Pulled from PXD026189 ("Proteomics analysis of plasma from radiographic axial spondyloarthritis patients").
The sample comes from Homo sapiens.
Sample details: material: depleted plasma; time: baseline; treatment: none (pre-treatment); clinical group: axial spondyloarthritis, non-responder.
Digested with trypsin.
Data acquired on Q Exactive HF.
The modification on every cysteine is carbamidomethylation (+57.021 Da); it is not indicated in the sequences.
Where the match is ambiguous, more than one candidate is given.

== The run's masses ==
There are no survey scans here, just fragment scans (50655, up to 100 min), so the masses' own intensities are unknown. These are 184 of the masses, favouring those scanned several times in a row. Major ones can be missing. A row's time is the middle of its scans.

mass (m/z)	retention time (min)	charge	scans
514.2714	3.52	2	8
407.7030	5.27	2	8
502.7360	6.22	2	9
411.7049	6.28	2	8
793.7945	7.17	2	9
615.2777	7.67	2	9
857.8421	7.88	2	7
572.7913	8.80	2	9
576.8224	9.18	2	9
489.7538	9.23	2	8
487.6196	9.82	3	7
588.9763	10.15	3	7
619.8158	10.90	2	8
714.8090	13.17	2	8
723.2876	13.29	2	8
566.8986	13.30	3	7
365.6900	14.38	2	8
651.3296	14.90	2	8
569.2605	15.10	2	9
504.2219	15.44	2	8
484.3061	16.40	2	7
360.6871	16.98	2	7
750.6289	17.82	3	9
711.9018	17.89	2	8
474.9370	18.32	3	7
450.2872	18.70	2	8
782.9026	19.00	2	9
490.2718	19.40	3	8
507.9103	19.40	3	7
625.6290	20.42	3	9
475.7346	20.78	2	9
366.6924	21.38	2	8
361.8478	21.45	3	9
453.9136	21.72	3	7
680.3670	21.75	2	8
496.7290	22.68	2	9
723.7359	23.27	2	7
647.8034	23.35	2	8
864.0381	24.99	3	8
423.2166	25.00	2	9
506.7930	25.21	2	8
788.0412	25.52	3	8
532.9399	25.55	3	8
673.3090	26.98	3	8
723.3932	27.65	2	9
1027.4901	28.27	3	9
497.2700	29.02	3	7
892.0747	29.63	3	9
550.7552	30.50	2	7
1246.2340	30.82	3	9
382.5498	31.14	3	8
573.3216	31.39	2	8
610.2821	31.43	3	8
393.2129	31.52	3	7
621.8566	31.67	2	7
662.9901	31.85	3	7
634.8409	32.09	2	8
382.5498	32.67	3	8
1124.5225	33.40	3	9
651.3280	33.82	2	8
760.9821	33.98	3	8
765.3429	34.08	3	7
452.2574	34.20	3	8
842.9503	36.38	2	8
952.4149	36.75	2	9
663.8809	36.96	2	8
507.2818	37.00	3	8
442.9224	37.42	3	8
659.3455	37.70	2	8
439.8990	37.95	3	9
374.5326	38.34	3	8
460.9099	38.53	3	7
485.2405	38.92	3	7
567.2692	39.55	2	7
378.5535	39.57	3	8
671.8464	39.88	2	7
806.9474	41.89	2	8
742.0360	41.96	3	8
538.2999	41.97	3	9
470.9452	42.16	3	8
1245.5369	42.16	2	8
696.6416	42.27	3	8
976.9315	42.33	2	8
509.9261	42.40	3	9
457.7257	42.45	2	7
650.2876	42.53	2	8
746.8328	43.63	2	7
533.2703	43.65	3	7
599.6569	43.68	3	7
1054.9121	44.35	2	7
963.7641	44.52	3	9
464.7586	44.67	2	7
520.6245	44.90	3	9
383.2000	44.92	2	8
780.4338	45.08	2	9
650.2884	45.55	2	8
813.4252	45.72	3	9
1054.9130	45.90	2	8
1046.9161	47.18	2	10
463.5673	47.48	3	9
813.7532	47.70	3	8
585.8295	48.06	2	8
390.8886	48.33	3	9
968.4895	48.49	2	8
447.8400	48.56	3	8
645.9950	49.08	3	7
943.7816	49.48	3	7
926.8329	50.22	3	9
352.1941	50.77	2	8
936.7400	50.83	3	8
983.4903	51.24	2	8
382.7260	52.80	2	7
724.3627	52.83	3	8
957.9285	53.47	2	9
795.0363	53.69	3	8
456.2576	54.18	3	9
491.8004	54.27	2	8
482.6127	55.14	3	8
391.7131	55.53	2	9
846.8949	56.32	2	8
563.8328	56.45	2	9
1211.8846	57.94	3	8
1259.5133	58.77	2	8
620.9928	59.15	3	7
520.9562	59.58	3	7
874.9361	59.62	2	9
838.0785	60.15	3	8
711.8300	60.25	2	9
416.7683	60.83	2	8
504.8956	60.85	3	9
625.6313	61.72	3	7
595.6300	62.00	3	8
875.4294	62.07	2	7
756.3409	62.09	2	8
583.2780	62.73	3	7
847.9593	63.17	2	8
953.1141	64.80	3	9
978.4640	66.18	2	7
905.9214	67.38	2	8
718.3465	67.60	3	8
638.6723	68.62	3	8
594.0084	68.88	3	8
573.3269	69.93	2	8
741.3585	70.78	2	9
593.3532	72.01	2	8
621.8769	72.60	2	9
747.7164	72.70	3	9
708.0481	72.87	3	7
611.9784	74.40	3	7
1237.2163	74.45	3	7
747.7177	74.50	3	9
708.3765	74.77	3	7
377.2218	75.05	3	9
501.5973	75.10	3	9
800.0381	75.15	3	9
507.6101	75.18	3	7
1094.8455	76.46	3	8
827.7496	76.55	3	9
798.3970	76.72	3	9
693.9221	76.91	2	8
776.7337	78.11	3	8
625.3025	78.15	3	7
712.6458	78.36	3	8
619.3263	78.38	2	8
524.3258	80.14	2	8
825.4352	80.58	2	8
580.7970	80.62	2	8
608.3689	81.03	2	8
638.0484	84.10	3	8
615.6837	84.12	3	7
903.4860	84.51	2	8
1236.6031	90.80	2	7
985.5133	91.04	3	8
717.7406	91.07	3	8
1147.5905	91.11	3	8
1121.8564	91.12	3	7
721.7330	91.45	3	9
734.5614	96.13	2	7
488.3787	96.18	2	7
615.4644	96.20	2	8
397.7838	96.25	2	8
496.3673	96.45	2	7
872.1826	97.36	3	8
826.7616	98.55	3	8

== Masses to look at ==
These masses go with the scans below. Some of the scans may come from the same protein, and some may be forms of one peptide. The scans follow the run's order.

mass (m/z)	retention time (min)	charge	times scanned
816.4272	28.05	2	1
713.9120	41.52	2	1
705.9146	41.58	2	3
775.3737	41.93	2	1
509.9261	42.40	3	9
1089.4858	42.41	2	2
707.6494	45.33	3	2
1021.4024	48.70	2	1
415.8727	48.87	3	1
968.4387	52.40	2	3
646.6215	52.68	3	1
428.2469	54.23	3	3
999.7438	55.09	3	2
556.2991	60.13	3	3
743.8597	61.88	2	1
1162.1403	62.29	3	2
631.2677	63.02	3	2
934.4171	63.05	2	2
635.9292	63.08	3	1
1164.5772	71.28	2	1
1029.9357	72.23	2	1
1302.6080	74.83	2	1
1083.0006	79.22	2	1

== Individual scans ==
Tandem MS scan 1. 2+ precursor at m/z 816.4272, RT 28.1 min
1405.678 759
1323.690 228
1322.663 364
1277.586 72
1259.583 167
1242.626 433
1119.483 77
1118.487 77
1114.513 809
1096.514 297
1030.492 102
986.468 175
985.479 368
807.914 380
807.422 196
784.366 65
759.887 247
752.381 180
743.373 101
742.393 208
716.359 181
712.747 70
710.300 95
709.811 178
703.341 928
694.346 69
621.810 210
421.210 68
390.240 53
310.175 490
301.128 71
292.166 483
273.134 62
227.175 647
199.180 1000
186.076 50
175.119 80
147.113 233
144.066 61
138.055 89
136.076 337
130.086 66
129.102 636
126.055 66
What it could be:
  IIYKENERFQ[+0.9840]YK (95%)
Protein: Complement factor H (CFH, P08603)
Matched peaks: y1-H2O = 129.102, y1-NH3 = 130.086, immonium Y = 136.076, y1 = 147.113, a2 = 199.180, b2 = 227.175, y2-H2O = 292.166, y2 = 310.175, b3 = 390.240, y3-H2O = 421.210, y9 2+ = 621.810, y10-H2O 2+ = 694.346, y10 2+ = 703.341, y5 = 742.393, b11 2+ = 743.373, y11 2+ = 759.887, precursor-H2O 2+ = 807.422, precursor-NH3 2+ = 807.914, y7 = 985.479, y8-H2O = 1096.514, y8 = 1114.513, y9 = 1242.626, b10 = 1322.663, y10 = 1405.678

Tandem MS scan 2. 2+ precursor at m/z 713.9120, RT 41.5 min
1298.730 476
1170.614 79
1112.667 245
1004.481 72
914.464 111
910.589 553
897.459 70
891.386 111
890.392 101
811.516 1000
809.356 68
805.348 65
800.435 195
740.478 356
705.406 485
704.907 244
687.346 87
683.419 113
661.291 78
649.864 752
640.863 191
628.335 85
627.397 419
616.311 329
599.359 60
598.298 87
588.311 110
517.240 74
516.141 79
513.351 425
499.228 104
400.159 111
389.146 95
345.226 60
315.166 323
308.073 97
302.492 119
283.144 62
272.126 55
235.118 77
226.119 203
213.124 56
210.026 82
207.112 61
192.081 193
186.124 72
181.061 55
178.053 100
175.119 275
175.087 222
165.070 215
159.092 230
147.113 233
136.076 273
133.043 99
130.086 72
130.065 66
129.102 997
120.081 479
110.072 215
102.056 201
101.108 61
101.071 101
What it could be:
  KGEW[+15.9949]VALNPLRK (90%)
Protein: Complement factor H (CFH, P08603)
Matched peaks: a1 = 101.108, immonium E = 102.056, y1-H2O = 129.102, y1-NH3 = 130.086, y1 = 147.113, immonium W = 159.092, b2 = 186.124, b3 = 315.166, GEW[+15.9949] internal = 389.146, b4-H2O = 499.228, y4 = 513.351, b4 = 517.240, a5 = 588.311, b5-H2O = 598.298, b5 = 616.311, y5 = 627.397, b11 2+ = 640.863, y11 2+ = 649.864, b6 = 687.346, precursor-H2O 2+ = 704.907, precursor-NH3 2+ = 705.406, y6 = 740.478, b7 = 800.435, y7 = 811.516, b8-NH3 = 897.459, y8 = 910.589, b8 = 914.464, y9 = 1112.667, y11 = 1298.730

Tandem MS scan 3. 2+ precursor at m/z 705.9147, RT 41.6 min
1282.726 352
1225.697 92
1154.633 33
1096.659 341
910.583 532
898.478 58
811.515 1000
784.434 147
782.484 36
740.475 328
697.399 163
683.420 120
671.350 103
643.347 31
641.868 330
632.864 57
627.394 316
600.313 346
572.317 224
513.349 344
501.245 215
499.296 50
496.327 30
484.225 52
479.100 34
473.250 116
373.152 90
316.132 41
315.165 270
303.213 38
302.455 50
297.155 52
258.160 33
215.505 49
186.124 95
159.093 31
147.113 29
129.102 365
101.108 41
Relative to scan 2, this peptide measures about 15.99 Da lighter. Shared peaks include scan 2's b2, b3, y1, y4, y5, y6, y7 and y8. Moved by the same mass: scan 2's b4 to 501.245, b5 to 600.313, b6 to 671.350, b7 to 784.434, b8 to 898.478.
What it could be:
  KGEWVALNPLRK (99%)
Protein: Complement factor H (CFH, P08603)
Matched peaks: a1 = 101.108, y1-H2O = 129.102, y1 = 147.113, immonium W = 159.093, b2 = 186.124, b3-H2O = 297.155, y2 = 303.213, b3 = 315.165, GEW internal = 373.152, a4 = 473.250, y4-NH3 = 496.327, b4 = 501.245, y4 = 513.349, a5 = 572.317, b5 = 600.313, y5 = 627.394, b11 2+ = 632.864, y11 2+ = 641.868, b6 = 671.350, precursor-NH3 2+ = 697.399, y6 = 740.475, b7 = 784.434, y7 = 811.515, b8 = 898.478, y8 = 910.583, y9 = 1096.659, y10 = 1225.697, y11 = 1282.726

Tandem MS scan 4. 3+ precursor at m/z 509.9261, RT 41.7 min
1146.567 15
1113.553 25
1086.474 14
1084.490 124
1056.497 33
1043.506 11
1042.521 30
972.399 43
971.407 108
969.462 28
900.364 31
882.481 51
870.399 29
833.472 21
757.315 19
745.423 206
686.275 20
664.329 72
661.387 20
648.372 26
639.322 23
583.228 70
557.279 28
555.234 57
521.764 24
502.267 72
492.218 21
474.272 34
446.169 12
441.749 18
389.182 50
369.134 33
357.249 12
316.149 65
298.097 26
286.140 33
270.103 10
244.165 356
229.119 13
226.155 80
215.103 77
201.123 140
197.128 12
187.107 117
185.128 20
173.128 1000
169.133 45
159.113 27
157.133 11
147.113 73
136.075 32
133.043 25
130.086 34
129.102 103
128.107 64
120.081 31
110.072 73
What it could be:
  SIDVACHPGYALPK (99%)
Protein: Complement factor H (CFH, P08603)
Matched peaks: immonium H = 110.072, y1-H2O = 129.102, y1-NH3 = 130.086, immonium C(cam) = 133.043, immonium Y = 136.075, y1 = 147.113, AL-CO internal = 157.133, a2 = 173.128, AL internal = 185.128, DV-CO internal = 187.107, b2 = 201.123, DV internal = 215.103, y2-H2O = 226.155, ID internal = 229.119, y2 = 244.165, CH-CO internal = 270.103, DVA internal = 286.140, CH internal = 298.097, b3 = 316.149, y3 = 357.249, ACH internal = 369.134, PGYA internal = 389.182, y8 2+ = 441.749, DVAC internal = 446.169, PGYAL internal = 502.267, y9 2+ = 521.764, y10 2+ = 557.279, y6 = 648.372, y12 2+ = 664.329, y7 = 745.423, y8 = 882.481, y9 = 1042.521, y10 = 1113.553

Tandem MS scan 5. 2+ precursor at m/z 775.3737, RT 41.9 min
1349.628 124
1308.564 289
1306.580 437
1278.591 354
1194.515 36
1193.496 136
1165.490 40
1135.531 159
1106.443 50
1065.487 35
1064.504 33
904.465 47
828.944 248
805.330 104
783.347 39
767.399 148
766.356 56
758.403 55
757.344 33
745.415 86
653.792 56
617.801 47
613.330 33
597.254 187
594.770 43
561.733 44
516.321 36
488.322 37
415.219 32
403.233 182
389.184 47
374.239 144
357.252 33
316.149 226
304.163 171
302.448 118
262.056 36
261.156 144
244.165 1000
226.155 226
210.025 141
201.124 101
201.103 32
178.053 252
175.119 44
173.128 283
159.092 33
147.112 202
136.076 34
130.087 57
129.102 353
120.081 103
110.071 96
What it could be: unidentified

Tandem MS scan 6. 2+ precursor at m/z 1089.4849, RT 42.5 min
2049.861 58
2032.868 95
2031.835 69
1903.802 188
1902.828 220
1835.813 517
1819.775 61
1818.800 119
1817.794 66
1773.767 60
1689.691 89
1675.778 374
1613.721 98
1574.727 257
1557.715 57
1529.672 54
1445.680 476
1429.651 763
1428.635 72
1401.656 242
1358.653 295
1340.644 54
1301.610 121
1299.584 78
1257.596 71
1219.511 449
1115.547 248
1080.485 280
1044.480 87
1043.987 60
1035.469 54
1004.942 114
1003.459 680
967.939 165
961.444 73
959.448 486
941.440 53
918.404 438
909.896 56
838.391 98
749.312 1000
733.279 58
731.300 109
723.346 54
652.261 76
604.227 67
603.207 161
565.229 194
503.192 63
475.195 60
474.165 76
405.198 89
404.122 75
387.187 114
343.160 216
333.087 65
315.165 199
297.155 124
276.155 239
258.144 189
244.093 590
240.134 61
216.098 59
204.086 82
What it could be:
  GDAVCTESGWRPLPSCEEK (99%)
Protein: Complement factor H (CFH, P08603)
Matched peaks: a3 = 216.098, b3 = 244.093, y2-H2O = 258.144, y2 = 276.155, a4 = 315.165, b4 = 343.160, y3-H2O = 387.187, y3 = 405.198, PSCE internal = 474.165, a5 = 475.195, b5 = 503.192, y4 = 565.229, PSCEE internal = 603.207, y5 = 652.261, y12 2+ = 723.346, y6-H2O = 731.300, b7 = 733.279, y6 = 749.312, y14 2+ = 838.391, y15-NH3 2+ = 909.896, y15 2+ = 918.404, y8-H2O = 941.440, y8 = 959.448, y16 2+ = 967.939, y17 2+ = 1003.459, precursor-H2O 2+ = 1080.485, y9 = 1115.547, b11 = 1219.511, y11-H2O = 1340.644, y11 = 1358.653, a13 = 1401.656, b13 = 1429.651, y12 = 1445.680, y13-NH3 = 1557.715, y13 = 1574.727, b15 = 1613.721, y14 = 1675.778, b16 = 1773.767, y15-H2O = 1817.794, y15-H2O isotope = 1818.800, y15 = 1835.813, b17 = 1902.828, b18 = 2031.835

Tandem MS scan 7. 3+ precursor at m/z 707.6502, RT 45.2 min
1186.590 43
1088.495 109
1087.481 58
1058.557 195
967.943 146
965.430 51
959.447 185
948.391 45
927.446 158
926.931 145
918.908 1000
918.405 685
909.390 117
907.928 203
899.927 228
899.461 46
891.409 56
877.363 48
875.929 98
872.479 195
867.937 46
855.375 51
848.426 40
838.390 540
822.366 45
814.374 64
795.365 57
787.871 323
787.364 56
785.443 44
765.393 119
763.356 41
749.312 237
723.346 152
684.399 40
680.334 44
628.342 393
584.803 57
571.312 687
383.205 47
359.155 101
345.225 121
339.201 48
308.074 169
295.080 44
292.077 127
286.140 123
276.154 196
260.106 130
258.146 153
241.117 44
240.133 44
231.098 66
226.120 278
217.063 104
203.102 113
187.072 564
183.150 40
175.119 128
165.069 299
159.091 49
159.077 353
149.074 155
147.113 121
Relative to scan 6, the neutral mass is about 57.03 Da lighter. Recurring here: scan 6's y2, y6, y8, y12 2+, y14 2+, y15 2+ and y16 2+. Moved by the same mass: scan 6's b3 to 187.072 (b2 here), b4 to 286.140 (b3 here).
What it could be:
  DAVCTESGWRPLPSCEEK (99%)
Protein: Complement factor H (CFH, P08603)
Matched peaks: y1 = 147.113, a2 = 159.077, immonium W = 159.091, b2 = 187.072, y3 2+ = 203.102, a3 = 258.146, y2 = 276.154, b3 = 286.140, y12 2+ = 723.346, y6 = 749.312, y13 2+ = 787.871, y14 2+ = 838.390, y15 2+ = 918.405, y15 2+ isotope = 918.908, y8 = 959.447, y16 2+ = 967.943

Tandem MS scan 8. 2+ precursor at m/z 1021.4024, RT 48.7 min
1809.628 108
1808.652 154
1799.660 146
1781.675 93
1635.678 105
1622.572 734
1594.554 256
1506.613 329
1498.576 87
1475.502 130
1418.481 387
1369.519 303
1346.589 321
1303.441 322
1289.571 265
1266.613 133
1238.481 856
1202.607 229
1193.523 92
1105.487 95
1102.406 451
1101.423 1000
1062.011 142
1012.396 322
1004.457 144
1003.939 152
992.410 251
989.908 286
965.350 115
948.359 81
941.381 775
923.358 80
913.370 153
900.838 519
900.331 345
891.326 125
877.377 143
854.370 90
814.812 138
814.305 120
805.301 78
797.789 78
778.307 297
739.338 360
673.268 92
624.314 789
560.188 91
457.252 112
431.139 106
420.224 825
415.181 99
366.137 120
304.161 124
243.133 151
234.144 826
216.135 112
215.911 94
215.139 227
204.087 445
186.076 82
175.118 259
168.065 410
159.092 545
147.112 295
What it could be:
  IEGDEEMHCSDDGFWSK (99%)
Protein: Complement factor H (CFH, P08603)
Matched peaks: y1 = 147.112, immonium W = 159.092, a2 = 215.139, y2-H2O = 216.135, y2 = 234.144, b2 = 243.133, b4 = 415.181, y3 = 420.224, EGDE internal = 431.139, y5 = 624.314, b6 = 673.268, y6 = 739.338, y13-H2O 2+ = 805.301, y13 2+ = 814.305, y13 2+ isotope = 814.812, y7 = 854.370, y15-H2O 2+ = 891.326, y15 2+ = 900.331, y15 2+ isotope = 900.838, b8-H2O = 923.358, precursor-H2O 2+ = 1012.396, y9 = 1101.423, y10 = 1238.481, b11 = 1303.441, y11 = 1369.519, b12 = 1418.481, b13 = 1475.502, y12 = 1498.576, b14 = 1622.572, y15 = 1799.660, b15 = 1808.652
Apparently also in the isolation window: M[+15.9949]PYECGPSLDVCAQDER (2+), giving y1 = 175.118, y2 = 304.161, y7 = 877.377, y8 = 992.410, y9 = 1105.487, y11 = 1289.571, y14 = 1635.678

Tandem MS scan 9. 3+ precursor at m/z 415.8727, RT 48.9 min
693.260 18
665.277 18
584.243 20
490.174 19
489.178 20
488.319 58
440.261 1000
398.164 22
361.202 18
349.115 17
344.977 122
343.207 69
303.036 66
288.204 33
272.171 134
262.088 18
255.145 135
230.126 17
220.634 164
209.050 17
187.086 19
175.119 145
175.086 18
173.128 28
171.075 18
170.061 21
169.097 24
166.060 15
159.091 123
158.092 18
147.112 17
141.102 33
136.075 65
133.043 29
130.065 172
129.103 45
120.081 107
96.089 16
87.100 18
What it could be:
  CTSTGWIPAPR (99%)
Protein: Complement factor H (CFH, P08603)
Matched peaks: a1 = 133.043, PA-CO internal = 141.102, y1-NH3 = 158.092, immonium W = 159.091, PA internal = 169.097, y1 = 175.119, y4 2+ = 220.634, y2-NH3 = 255.145, b2 = 262.088, y2 = 272.171, y3 = 343.207, b3 = 349.115, y4 = 440.261, b5-H2O = 489.178, b6 = 693.260

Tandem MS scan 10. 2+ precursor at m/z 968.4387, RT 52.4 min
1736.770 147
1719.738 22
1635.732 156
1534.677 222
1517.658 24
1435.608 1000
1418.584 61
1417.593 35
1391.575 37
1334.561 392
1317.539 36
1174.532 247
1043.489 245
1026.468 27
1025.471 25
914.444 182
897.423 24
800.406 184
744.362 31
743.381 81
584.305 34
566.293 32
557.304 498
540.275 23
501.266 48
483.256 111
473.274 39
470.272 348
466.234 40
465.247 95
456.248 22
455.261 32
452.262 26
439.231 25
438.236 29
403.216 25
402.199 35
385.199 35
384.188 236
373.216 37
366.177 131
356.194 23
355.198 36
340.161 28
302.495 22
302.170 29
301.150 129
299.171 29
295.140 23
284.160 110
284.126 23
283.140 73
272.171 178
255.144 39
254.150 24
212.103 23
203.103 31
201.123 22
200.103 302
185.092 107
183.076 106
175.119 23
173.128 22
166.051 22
What it could be:
  AQTTVTCMENGWSPTPR (99%)
Protein: Complement factor H (CFH, P08603)
Matched peaks: TV-CO internal = 173.128, y1 = 175.119, b2-NH3 = 183.076, SP internal = 185.092, b2 = 200.103, TV internal = 201.123, TT internal = 203.103, y2-NH3 = 255.144, y2 = 272.171, b3-H2O = 283.140, b3-NH3 = 284.126, TTV-H2O internal = 284.160, b3 = 301.150, TTV internal = 302.170, y3-NH3 = 356.194, y3 = 373.216, b4-H2O = 384.188, b4 = 402.199, TTVT internal = 403.216, y4-H2O = 452.262, y4 = 470.272, a5 = 473.274, b5-H2O = 483.256, b5 = 501.266, y5-NH3 = 540.275, y5 = 557.304, b6-H2O = 584.305, y6 = 743.381, y7 = 800.406, y8-NH3 = 897.423, y8 = 914.444, y9-H2O = 1025.471, y9-NH3 = 1026.468, y9 = 1043.489, y10 = 1174.532, y11-NH3 = 1317.539, y11 = 1334.561, y12-H2O = 1417.593, y12-NH3 = 1418.584, y12 = 1435.608, y13-NH3 = 1517.658, y13 = 1534.677, y14 = 1635.732, y15-NH3 = 1719.738, y15 = 1736.770

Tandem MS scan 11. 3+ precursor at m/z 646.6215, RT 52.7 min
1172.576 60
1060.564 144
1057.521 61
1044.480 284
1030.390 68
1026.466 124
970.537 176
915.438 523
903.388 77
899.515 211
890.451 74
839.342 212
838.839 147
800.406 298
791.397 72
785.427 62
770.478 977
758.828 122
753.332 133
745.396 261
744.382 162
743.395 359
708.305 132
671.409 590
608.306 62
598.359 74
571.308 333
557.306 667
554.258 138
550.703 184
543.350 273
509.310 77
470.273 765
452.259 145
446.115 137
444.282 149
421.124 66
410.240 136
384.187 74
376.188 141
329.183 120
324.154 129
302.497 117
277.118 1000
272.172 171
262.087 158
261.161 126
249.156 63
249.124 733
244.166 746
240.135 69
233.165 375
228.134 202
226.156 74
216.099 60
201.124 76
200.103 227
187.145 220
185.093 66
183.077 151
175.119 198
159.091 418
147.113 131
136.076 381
What it could be:
  AQTTVTCMEN[+0.9840]GWSPTPR picked at isotope +1 (90%)
Protein: Complement factor H (CFH, P08603)
Matched peaks: immonium W = 159.091, y1 = 175.119, b2-NH3 = 183.077, b2 = 200.103, y2 = 272.172, b4-H2O = 384.187, CME internal = 421.124, y4-H2O = 452.259, y4 = 470.273, y5 = 557.306, y7 = 800.406, y8 = 915.438, y9-H2O = 1026.466, y9 = 1044.480

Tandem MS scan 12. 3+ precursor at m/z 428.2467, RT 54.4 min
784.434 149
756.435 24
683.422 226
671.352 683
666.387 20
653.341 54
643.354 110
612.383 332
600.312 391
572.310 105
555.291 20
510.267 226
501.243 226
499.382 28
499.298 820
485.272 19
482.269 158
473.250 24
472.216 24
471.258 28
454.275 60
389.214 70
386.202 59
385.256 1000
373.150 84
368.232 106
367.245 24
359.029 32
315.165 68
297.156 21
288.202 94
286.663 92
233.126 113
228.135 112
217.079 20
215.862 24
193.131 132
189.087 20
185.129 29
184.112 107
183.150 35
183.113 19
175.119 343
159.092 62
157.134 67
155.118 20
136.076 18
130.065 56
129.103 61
Relative to scan 3, this peptide measures about 128.10 Da lighter. The peaks in common include scan 3's b3, b4, b5, b6 and b7. Moved by the same mass: scan 3's y2 to 175.119 (y1 here), y4 to 385.256 (y3 here), y5 to 499.298 (y4 here), y6 to 612.383 (y5 here), y7 to 683.422 (y6 here).
What it could be:
  KGEWVALNPLR (99%)
Protein: Complement factor H (CFH, P08603)
Matched peaks: AL-CO internal = 157.134, immonium W = 159.092, y1 = 175.119, AL internal = 185.129, y3 2+ = 193.131, LN internal = 228.135, y2 = 288.202, b3-H2O = 297.156, b3 = 315.165, y3-H2O = 367.245, y3-NH3 = 368.232, GEW internal = 373.150, y3 = 385.256, GEWV internal = 472.216, a4 = 473.250, y4-NH3 = 482.269, y4 = 499.298, b4 = 501.243, b5 = 600.312, y5 = 612.383, a6 = 643.354, b6-H2O = 653.341, y6-NH3 = 666.387, b6 = 671.352, y6 = 683.422, a7 = 756.435, b7 = 784.434

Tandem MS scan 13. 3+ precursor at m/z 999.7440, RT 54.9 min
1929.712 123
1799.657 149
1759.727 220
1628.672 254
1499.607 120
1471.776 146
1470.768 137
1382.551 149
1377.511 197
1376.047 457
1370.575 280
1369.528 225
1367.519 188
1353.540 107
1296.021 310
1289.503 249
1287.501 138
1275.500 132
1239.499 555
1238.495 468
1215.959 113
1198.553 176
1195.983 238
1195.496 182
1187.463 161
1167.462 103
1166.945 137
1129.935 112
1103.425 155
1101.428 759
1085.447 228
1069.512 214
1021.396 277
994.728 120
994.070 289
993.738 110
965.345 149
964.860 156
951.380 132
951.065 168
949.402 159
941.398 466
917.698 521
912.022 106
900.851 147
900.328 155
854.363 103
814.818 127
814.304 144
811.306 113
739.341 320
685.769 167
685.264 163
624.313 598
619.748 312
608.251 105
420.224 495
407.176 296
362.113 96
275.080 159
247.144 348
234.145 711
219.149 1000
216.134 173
Compared with scan 8, the neutral mass is about 955.42 Da heavier. The peaks in common include scan 8's y6, y7, y9, y10, y11, y13 2+, y15 and y15 2+. Moved by the same mass: scan 8's b2 to 1198.553 (b10 here), b6 to 1628.672 (b14 here).
What it could be:
  FVCNSGYKIEGDEEMHCSDDGFWSK (99%)
Protein: Complement factor H (CFH, P08603)
Matched peaks: y2-H2O = 216.134, a2 = 219.149, y2 = 234.145, b2 = 247.144, CN internal = 275.080, CNS internal = 362.113, b3 = 407.176, y3 = 420.224, b5 = 608.251, y10 2+ = 619.748, y5 = 624.313, y11 2+ = 685.264, y11 2+ isotope = 685.769, y6 = 739.341, b7-NH3 = 811.306, y13 2+ = 814.304, y7 = 854.363, y15 2+ = 900.328, y23 3+ = 917.698, y8 = 941.398, y16 2+ = 964.860, precursor-H2O 3+ = 993.738, precursor-NH3 3+ = 994.070, y17 2+ = 1021.396, b9 = 1069.512, y18 2+ = 1085.447, y9 = 1101.428, b19 2+ = 1129.935, b20 2+ = 1187.463, y20 2+ = 1195.496, b10 = 1198.553, b21 2+ = 1215.959, y10 = 1238.495, y10 isotope = 1239.499, y22-NH3 2+ = 1287.501, b22 2+ = 1289.503, y22 2+ = 1296.021, y23-NH3 2+ = 1367.519, y11 = 1369.528, y23 2+ = 1376.047, b23 2+ = 1382.551, b14 = 1628.672, b15 = 1759.727, y15 = 1799.657

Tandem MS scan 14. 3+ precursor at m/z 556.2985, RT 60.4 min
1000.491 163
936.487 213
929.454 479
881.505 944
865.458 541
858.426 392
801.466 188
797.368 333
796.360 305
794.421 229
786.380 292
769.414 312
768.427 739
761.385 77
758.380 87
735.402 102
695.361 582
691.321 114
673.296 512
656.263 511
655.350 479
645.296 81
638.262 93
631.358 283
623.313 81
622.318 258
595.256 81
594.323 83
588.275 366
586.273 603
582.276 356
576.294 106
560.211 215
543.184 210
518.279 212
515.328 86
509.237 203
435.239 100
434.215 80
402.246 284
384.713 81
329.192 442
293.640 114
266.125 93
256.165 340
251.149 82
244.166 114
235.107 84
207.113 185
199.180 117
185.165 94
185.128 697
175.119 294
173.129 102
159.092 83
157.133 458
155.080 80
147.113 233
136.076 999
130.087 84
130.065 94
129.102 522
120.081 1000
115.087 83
What it could be:
  CKSSN[-17.0265]LIILEEHLK (40%)
Protein: Complement factor H (CFH, P08603), if the peptide is right
Matched peaks: y1-H2O = 129.102, y1-NH3 = 130.087, y1 = 147.113, y6 2+ = 384.713, LEEH internal = 509.237, b5-NH3 = 543.184, b5 = 560.211, b6-NH3 = 656.263, b6 = 673.296, a7 = 758.380, y6 = 768.427, b7 = 786.380, y7 = 881.505

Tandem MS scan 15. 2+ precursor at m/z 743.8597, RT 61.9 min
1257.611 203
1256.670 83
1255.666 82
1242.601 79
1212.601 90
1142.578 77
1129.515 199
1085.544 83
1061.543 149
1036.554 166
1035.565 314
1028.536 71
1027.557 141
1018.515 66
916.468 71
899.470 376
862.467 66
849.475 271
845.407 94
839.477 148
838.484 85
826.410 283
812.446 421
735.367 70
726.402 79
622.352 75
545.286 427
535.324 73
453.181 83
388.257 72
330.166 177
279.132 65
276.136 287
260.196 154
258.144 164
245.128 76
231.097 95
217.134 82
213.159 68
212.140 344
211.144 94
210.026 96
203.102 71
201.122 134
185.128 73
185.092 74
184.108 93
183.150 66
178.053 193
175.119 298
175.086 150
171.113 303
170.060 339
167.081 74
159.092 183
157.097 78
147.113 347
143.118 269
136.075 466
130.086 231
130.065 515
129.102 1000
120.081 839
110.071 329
What it could be:
  TQDGWSPAVPCLR (99%)
Protein: Complement factor H (CFH, P08603)
Matched peaks: immonium W = 159.092, y1 = 175.119, y4 = 545.286, y7 = 812.446, y8 = 899.470, y9 = 1085.544, y10 = 1142.578, y11 = 1257.611

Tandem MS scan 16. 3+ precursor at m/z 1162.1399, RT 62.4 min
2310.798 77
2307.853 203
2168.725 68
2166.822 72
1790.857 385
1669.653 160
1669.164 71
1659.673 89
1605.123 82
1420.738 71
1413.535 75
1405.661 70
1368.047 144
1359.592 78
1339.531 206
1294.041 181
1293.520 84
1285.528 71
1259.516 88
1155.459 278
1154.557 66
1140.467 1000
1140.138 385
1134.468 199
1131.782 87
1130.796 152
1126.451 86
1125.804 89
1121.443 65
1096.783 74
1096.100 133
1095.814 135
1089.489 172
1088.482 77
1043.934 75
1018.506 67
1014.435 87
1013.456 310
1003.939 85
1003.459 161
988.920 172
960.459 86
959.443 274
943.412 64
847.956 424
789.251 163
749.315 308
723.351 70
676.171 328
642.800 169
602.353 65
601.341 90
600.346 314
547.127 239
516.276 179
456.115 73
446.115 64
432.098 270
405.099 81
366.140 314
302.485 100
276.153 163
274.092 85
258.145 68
Compared with scan 6, the neutral mass is about 1306.44 Da heavier. The peaks in common include scan 6's y2, y6, y8, y12 2+ and y17 2+.
What it could be:
  CN[+0.9840]M[+15.9949]GYEYSERGDAVCTESGWRPLPSCEEK (55%)
  CNM[+15.9949]GYEYSERGDAVCTESGWRPLPSCEEK picked at isotope +1 (15%)
Protein: Complement factor H (CFH, P08603), if the peptide is right
Matched peaks (best match): y2-H2O = 258.145, y2 = 276.153, y10-NH3 2+ = 642.800, y12 2+ = 723.351, y6 = 749.315, y8 = 959.443, y17 2+ = 1003.459, y19 2+ = 1089.489, b27 2+ = 1605.123, b28 2+ = 1669.653

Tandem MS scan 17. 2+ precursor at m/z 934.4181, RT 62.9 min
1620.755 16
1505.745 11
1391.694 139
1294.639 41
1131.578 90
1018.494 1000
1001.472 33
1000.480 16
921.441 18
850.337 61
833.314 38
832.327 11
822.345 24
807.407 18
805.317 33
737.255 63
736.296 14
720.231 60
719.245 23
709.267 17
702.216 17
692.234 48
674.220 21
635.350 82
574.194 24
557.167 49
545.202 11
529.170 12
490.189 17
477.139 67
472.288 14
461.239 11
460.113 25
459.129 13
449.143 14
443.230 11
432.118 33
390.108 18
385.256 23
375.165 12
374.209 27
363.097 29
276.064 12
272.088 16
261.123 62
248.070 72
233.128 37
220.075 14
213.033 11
What it could be:
  SCDNPYIPNGDYSPLR (99%)
Protein: Complement factor H (CFH, P08603)
Matched peaks: a2 = 220.075, PY-CO internal = 233.128, b2 = 248.070, PY internal = 261.123, CD internal = 276.064, b3 = 363.097, PYI internal = 374.209, NPY internal = 375.165, y3 = 385.256, CDN internal = 390.108, a4 = 449.143, b4-H2O = 459.129, b4-NH3 = 460.113, YSPL internal = 461.239, y4 = 472.288, b4 = 477.139, b5-NH3 = 557.167, b5 = 574.194, y5 = 635.350, b6-H2O = 719.245, b6-NH3 = 720.231, b6 = 737.255, a7 = 822.345, b7-H2O = 832.327, b7-NH3 = 833.314, b7 = 850.337, y8 = 921.441, y9-H2O = 1000.480, y9-NH3 = 1001.472, y9 = 1018.494, y10 = 1131.578, y11 = 1294.639, y12 = 1391.694, y13 = 1505.745, y14 = 1620.755

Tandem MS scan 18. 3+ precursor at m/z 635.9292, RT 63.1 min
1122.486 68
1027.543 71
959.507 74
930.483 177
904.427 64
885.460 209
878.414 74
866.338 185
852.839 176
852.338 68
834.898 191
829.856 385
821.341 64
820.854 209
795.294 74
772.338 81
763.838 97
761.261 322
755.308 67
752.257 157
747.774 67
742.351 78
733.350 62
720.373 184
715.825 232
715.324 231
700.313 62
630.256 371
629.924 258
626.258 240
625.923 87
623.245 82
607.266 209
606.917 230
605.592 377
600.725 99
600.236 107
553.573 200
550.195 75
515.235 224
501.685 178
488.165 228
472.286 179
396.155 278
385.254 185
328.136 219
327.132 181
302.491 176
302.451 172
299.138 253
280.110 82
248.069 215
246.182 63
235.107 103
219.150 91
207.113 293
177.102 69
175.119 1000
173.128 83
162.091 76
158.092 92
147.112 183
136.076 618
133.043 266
What it could be:
  SCDNPYIPNGDYSPLR and a calcium ion in place of two protons (+37.947 Da), position not fixed by the fragments (40%)
Protein: Complement factor H (CFH, P08603), if the peptide is right
Matched peaks: immonium C(cam) = 133.043, immonium Y = 136.076, y1-NH3 = 158.092, y1 = 175.119, b2 = 248.069, y3 = 385.254, y4 = 472.286, y13 3+ = 515.235, y14 3+ = 553.573, y15 3+ = 606.917, precursor-H2O 3+ = 629.924, precursor-NH3 3+ = 630.256, y12 2+ = 715.324, y12 2+ isotope = 715.825, y13 2+ = 772.338, y14-H2O 2+ = 820.854, y14-NH3 2+ = 821.341, y14 2+ = 829.856

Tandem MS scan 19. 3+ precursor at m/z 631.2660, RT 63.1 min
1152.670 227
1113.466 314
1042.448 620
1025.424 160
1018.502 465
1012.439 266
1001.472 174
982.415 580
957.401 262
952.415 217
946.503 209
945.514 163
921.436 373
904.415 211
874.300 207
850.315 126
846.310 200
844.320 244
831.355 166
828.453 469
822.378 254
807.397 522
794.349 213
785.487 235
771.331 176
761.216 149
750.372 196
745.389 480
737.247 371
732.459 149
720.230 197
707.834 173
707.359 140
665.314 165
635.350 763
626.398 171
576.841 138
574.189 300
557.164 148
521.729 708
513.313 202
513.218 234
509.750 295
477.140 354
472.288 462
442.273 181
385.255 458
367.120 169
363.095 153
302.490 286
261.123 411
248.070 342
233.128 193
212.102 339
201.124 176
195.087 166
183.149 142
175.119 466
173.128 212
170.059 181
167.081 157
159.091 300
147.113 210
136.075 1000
What it could be: not identified

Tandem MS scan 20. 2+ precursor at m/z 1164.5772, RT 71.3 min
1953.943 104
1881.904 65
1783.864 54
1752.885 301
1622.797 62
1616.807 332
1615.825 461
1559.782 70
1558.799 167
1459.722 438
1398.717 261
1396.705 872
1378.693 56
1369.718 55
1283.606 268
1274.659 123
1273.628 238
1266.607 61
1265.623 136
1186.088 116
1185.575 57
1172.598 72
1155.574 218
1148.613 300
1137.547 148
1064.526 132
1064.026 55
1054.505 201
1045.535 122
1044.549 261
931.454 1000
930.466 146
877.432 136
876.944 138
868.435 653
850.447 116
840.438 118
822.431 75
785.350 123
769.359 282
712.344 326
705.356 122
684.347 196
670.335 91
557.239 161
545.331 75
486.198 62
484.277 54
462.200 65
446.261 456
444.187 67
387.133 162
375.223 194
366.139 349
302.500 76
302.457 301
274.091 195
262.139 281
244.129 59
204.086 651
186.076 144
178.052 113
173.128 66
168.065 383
What it could be:
  SITCIHGVWTQLPQ[+0.9840]CVAIDK picked at isotope +1 (90%)
Protein: Complement factor H (CFH, P08603)
Matched peaks: a2 = 173.128, y2-H2O = 244.129, y2 = 262.139, y3 = 375.223, PQ[+0.9840]C internal = 387.133, b4-H2O = 444.187, y4 = 446.261, b4 = 462.200, PQ[+0.9840]CV internal = 486.198, y5 = 545.331, PQ[+0.9840]CVA internal = 557.239, a6 = 684.347, y6 = 705.356, b6 = 712.344, b7 = 769.359, a8 = 840.438, b8 = 868.435, y15 2+ = 876.944, y8 = 931.454, y9 = 1044.549, b9 = 1054.505, y18 2+ = 1064.026, y18 2+ isotope = 1064.526, b10-H2O = 1137.547, b10 = 1155.574, y10 = 1172.598, b11-H2O = 1265.623, b11-NH3 = 1266.607, y11 = 1273.628, b11 = 1283.606, b12-H2O = 1378.693, b12 = 1396.705, y12 = 1459.722, y13 = 1558.799, y14 = 1615.825, b14 = 1622.797, y15 = 1752.885, b16 = 1881.904

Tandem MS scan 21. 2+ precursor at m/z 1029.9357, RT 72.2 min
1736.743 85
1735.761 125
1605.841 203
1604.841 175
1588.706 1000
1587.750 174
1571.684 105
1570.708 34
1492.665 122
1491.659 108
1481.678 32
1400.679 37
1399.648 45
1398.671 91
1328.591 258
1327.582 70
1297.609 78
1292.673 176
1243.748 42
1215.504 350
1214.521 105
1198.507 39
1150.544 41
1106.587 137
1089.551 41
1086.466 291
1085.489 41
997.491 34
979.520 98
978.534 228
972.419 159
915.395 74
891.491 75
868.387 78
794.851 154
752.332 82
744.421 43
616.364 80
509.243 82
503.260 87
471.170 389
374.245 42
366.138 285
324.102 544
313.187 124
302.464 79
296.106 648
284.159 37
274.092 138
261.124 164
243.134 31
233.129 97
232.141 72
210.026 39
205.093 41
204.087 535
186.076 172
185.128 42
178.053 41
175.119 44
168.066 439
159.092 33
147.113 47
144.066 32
What it could be:
  CYFPYLENGYNQ[+0.9840]NYGR (70%)
  CYFPYLENGYN[+0.9840]QNYGR (25%)
Protein: Complement factor H (CFH, P08603) (or a close relative)
Matched peaks (best match): y1 = 175.119, y2 = 232.141, PY-CO internal = 233.129, LE internal = 243.134, PY internal = 261.124, a2 = 296.106, b2 = 324.102, b3 = 471.170, y4 = 509.243, y6 = 752.332, y13 2+ = 794.851, y14 2+ = 868.387, y7 = 915.395, y8 = 972.419, y9 = 1086.466, y10 = 1215.504, y11 = 1328.591, y12 = 1491.659, y12 isotope = 1492.665, y13-H2O = 1570.708, y13-NH3 = 1571.684, y13 = 1588.706, y14 = 1735.761

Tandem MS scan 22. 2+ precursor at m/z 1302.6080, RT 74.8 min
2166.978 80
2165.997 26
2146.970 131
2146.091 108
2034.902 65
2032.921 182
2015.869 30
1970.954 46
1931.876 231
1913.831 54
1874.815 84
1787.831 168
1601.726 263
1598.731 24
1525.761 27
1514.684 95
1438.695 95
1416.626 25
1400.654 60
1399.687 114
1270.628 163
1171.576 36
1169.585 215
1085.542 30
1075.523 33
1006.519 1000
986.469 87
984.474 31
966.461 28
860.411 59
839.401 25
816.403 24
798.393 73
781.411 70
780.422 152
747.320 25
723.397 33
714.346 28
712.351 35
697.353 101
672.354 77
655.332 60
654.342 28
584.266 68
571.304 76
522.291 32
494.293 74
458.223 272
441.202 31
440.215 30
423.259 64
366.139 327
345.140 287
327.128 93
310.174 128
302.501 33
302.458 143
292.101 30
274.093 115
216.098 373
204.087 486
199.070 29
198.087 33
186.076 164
What it could be:
  NTEILTGSWSDQ[+0.9840]TYPEGTQAIYK picked at isotope +1 (90%)
Protein: Complement factor H (CFH, P08603)
Matched peaks: b2-H2O = 198.087, b2-NH3 = 199.070, b2 = 216.098, y2 = 310.174, b3-H2O = 327.128, b3 = 345.140, y3 = 423.259, b4-H2O = 440.215, b4-NH3 = 441.202, b4 = 458.223, y4 = 494.293, b5 = 571.304, PEGTQA internal = 584.266, b6-H2O = 654.342, b6-NH3 = 655.332, b6 = 672.354, b7-NH3 = 712.351, y6 = 723.397, y7 = 780.422, b8-H2O = 798.393, b8 = 816.403, b9-H2O = 984.474, y9 = 1006.519, y10 = 1169.585, y11 = 1270.628, y12 = 1399.687, b13-H2O = 1416.626, y13 = 1514.684, y14 = 1601.726, y15 = 1787.831, y16 = 1874.815, y17-H2O = 1913.831, y17 = 1931.876, y18-NH3 = 2015.869, y18 = 2032.921

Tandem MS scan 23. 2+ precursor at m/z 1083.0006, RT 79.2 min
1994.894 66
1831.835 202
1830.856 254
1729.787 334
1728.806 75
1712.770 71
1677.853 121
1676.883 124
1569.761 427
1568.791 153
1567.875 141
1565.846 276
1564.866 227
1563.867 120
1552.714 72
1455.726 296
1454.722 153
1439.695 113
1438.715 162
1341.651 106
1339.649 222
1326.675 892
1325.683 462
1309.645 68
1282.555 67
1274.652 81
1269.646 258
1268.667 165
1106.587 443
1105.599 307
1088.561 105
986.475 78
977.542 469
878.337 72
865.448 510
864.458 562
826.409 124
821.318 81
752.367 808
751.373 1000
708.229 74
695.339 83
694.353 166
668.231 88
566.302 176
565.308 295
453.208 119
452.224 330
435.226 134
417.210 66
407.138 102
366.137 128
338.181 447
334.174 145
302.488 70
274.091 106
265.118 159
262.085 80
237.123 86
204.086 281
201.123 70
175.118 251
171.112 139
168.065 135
What it could be:
  AVYTCN[+0.9840]EGYQLLGEINYR picked at isotope +1 (50%)
  AVYTCNEGYQ[+0.9840]LLGEINYR picked at isotope +1 (40%)
Protein: Complement factor H (CFH, P08603)
Matched peaks (best match): b2 = 171.112, y1 = 175.118, YT-CO internal = 237.123, TC internal = 262.085, YT internal = 265.118, b3 = 334.174, y2 = 338.181, b4-H2O = 417.210, b4 = 435.226, y3 = 452.224, y4 = 565.308, y5 = 694.353, y6 = 751.373, b7-H2O = 821.318, y7 = 864.458, b8-H2O = 878.337, y8 = 977.542, y9-NH3 = 1088.561, y9 = 1105.599, y10 = 1268.667, b11-H2O = 1282.555, y11 = 1325.683, y12 = 1454.722, y12 isotope = 1455.726, y13-NH3 = 1552.714, y13 = 1569.761, b15 = 1712.770, y14 = 1729.787

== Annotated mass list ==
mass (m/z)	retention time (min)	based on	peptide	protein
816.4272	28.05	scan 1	IIYKENERFQ[+0.9840]YK	CFH
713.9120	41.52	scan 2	KGEW[+15.9949]VALNPLRK	CFH
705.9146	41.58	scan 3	KGEWVALNPLRK	CFH
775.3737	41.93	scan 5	unassigned	-
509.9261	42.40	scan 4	SIDVACHPGYALPK	CFH
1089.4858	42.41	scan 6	GDAVCTESGWRPLPSCEEK	CFH
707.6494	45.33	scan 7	DAVCTESGWRPLPSCEEK	CFH
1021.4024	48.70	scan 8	IEGDEEMHCSDDGFWSK	CFH
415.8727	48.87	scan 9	CTSTGWIPAPR	CFH
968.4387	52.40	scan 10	AQTTVTCMENGWSPTPR	CFH
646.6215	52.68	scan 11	AQTTVTCMEN[+0.9840]GWSPTPR picked at isotope +1	CFH
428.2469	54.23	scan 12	KGEWVALNPLR	CFH
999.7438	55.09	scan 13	FVCNSGYKIEGDEEMHCSDDGFWSK	CFH
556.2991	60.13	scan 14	CKSSN[-17.0265]LIILEEHLK (only a guess)	CFH, if the peptide is right
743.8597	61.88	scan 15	TQDGWSPAVPCLR	CFH
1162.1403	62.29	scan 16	CN[+0.9840]M[+15.9949]GYEYSERGDAVCTESGWRPLPSCEEK (uncertain)	CFH, if the peptide is right
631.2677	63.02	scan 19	unassigned	-
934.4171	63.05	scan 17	SCDNPYIPNGDYSPLR	CFH
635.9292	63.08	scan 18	SCDNPYIPNGDYSPLR with a calcium ion in place of two protons (+37.947 Da); the site is not settled (only a guess)	CFH, if the peptide is right
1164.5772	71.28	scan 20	SITCIHGVWTQLPQ[+0.9840]CVAIDK picked at isotope +1	CFH
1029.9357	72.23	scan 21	CYFPYLENGYNQ[+0.9840]NYGR (site uncertain)	CFH (or a close relative)
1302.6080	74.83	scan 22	NTEILTGSWSDQ[+0.9840]TYPEGTQAIYK picked at isotope +1	CFH
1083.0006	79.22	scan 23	AVYTCN[+0.9840]EGYQLLGEINYR picked at isotope +1 (uncertain)	CFH

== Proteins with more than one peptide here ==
- Scans 1, 2, 3, 4, 6, 7, 8, 9, 10, 11, 12, 13, 15, 17, 20, 21, 22 and 23: 16 peptides of Complement factor H (CFH, P08603). These scans cover residues 29-51, 68-79, 110-127, 176-200, 225-236, 247-281, 309-319, 375-387, 389-404, 411-441 and 730-749 of its 1231 residues. 1 of the peptides could also come from a close relative. Scans 14, 16 and 18 may belong here too.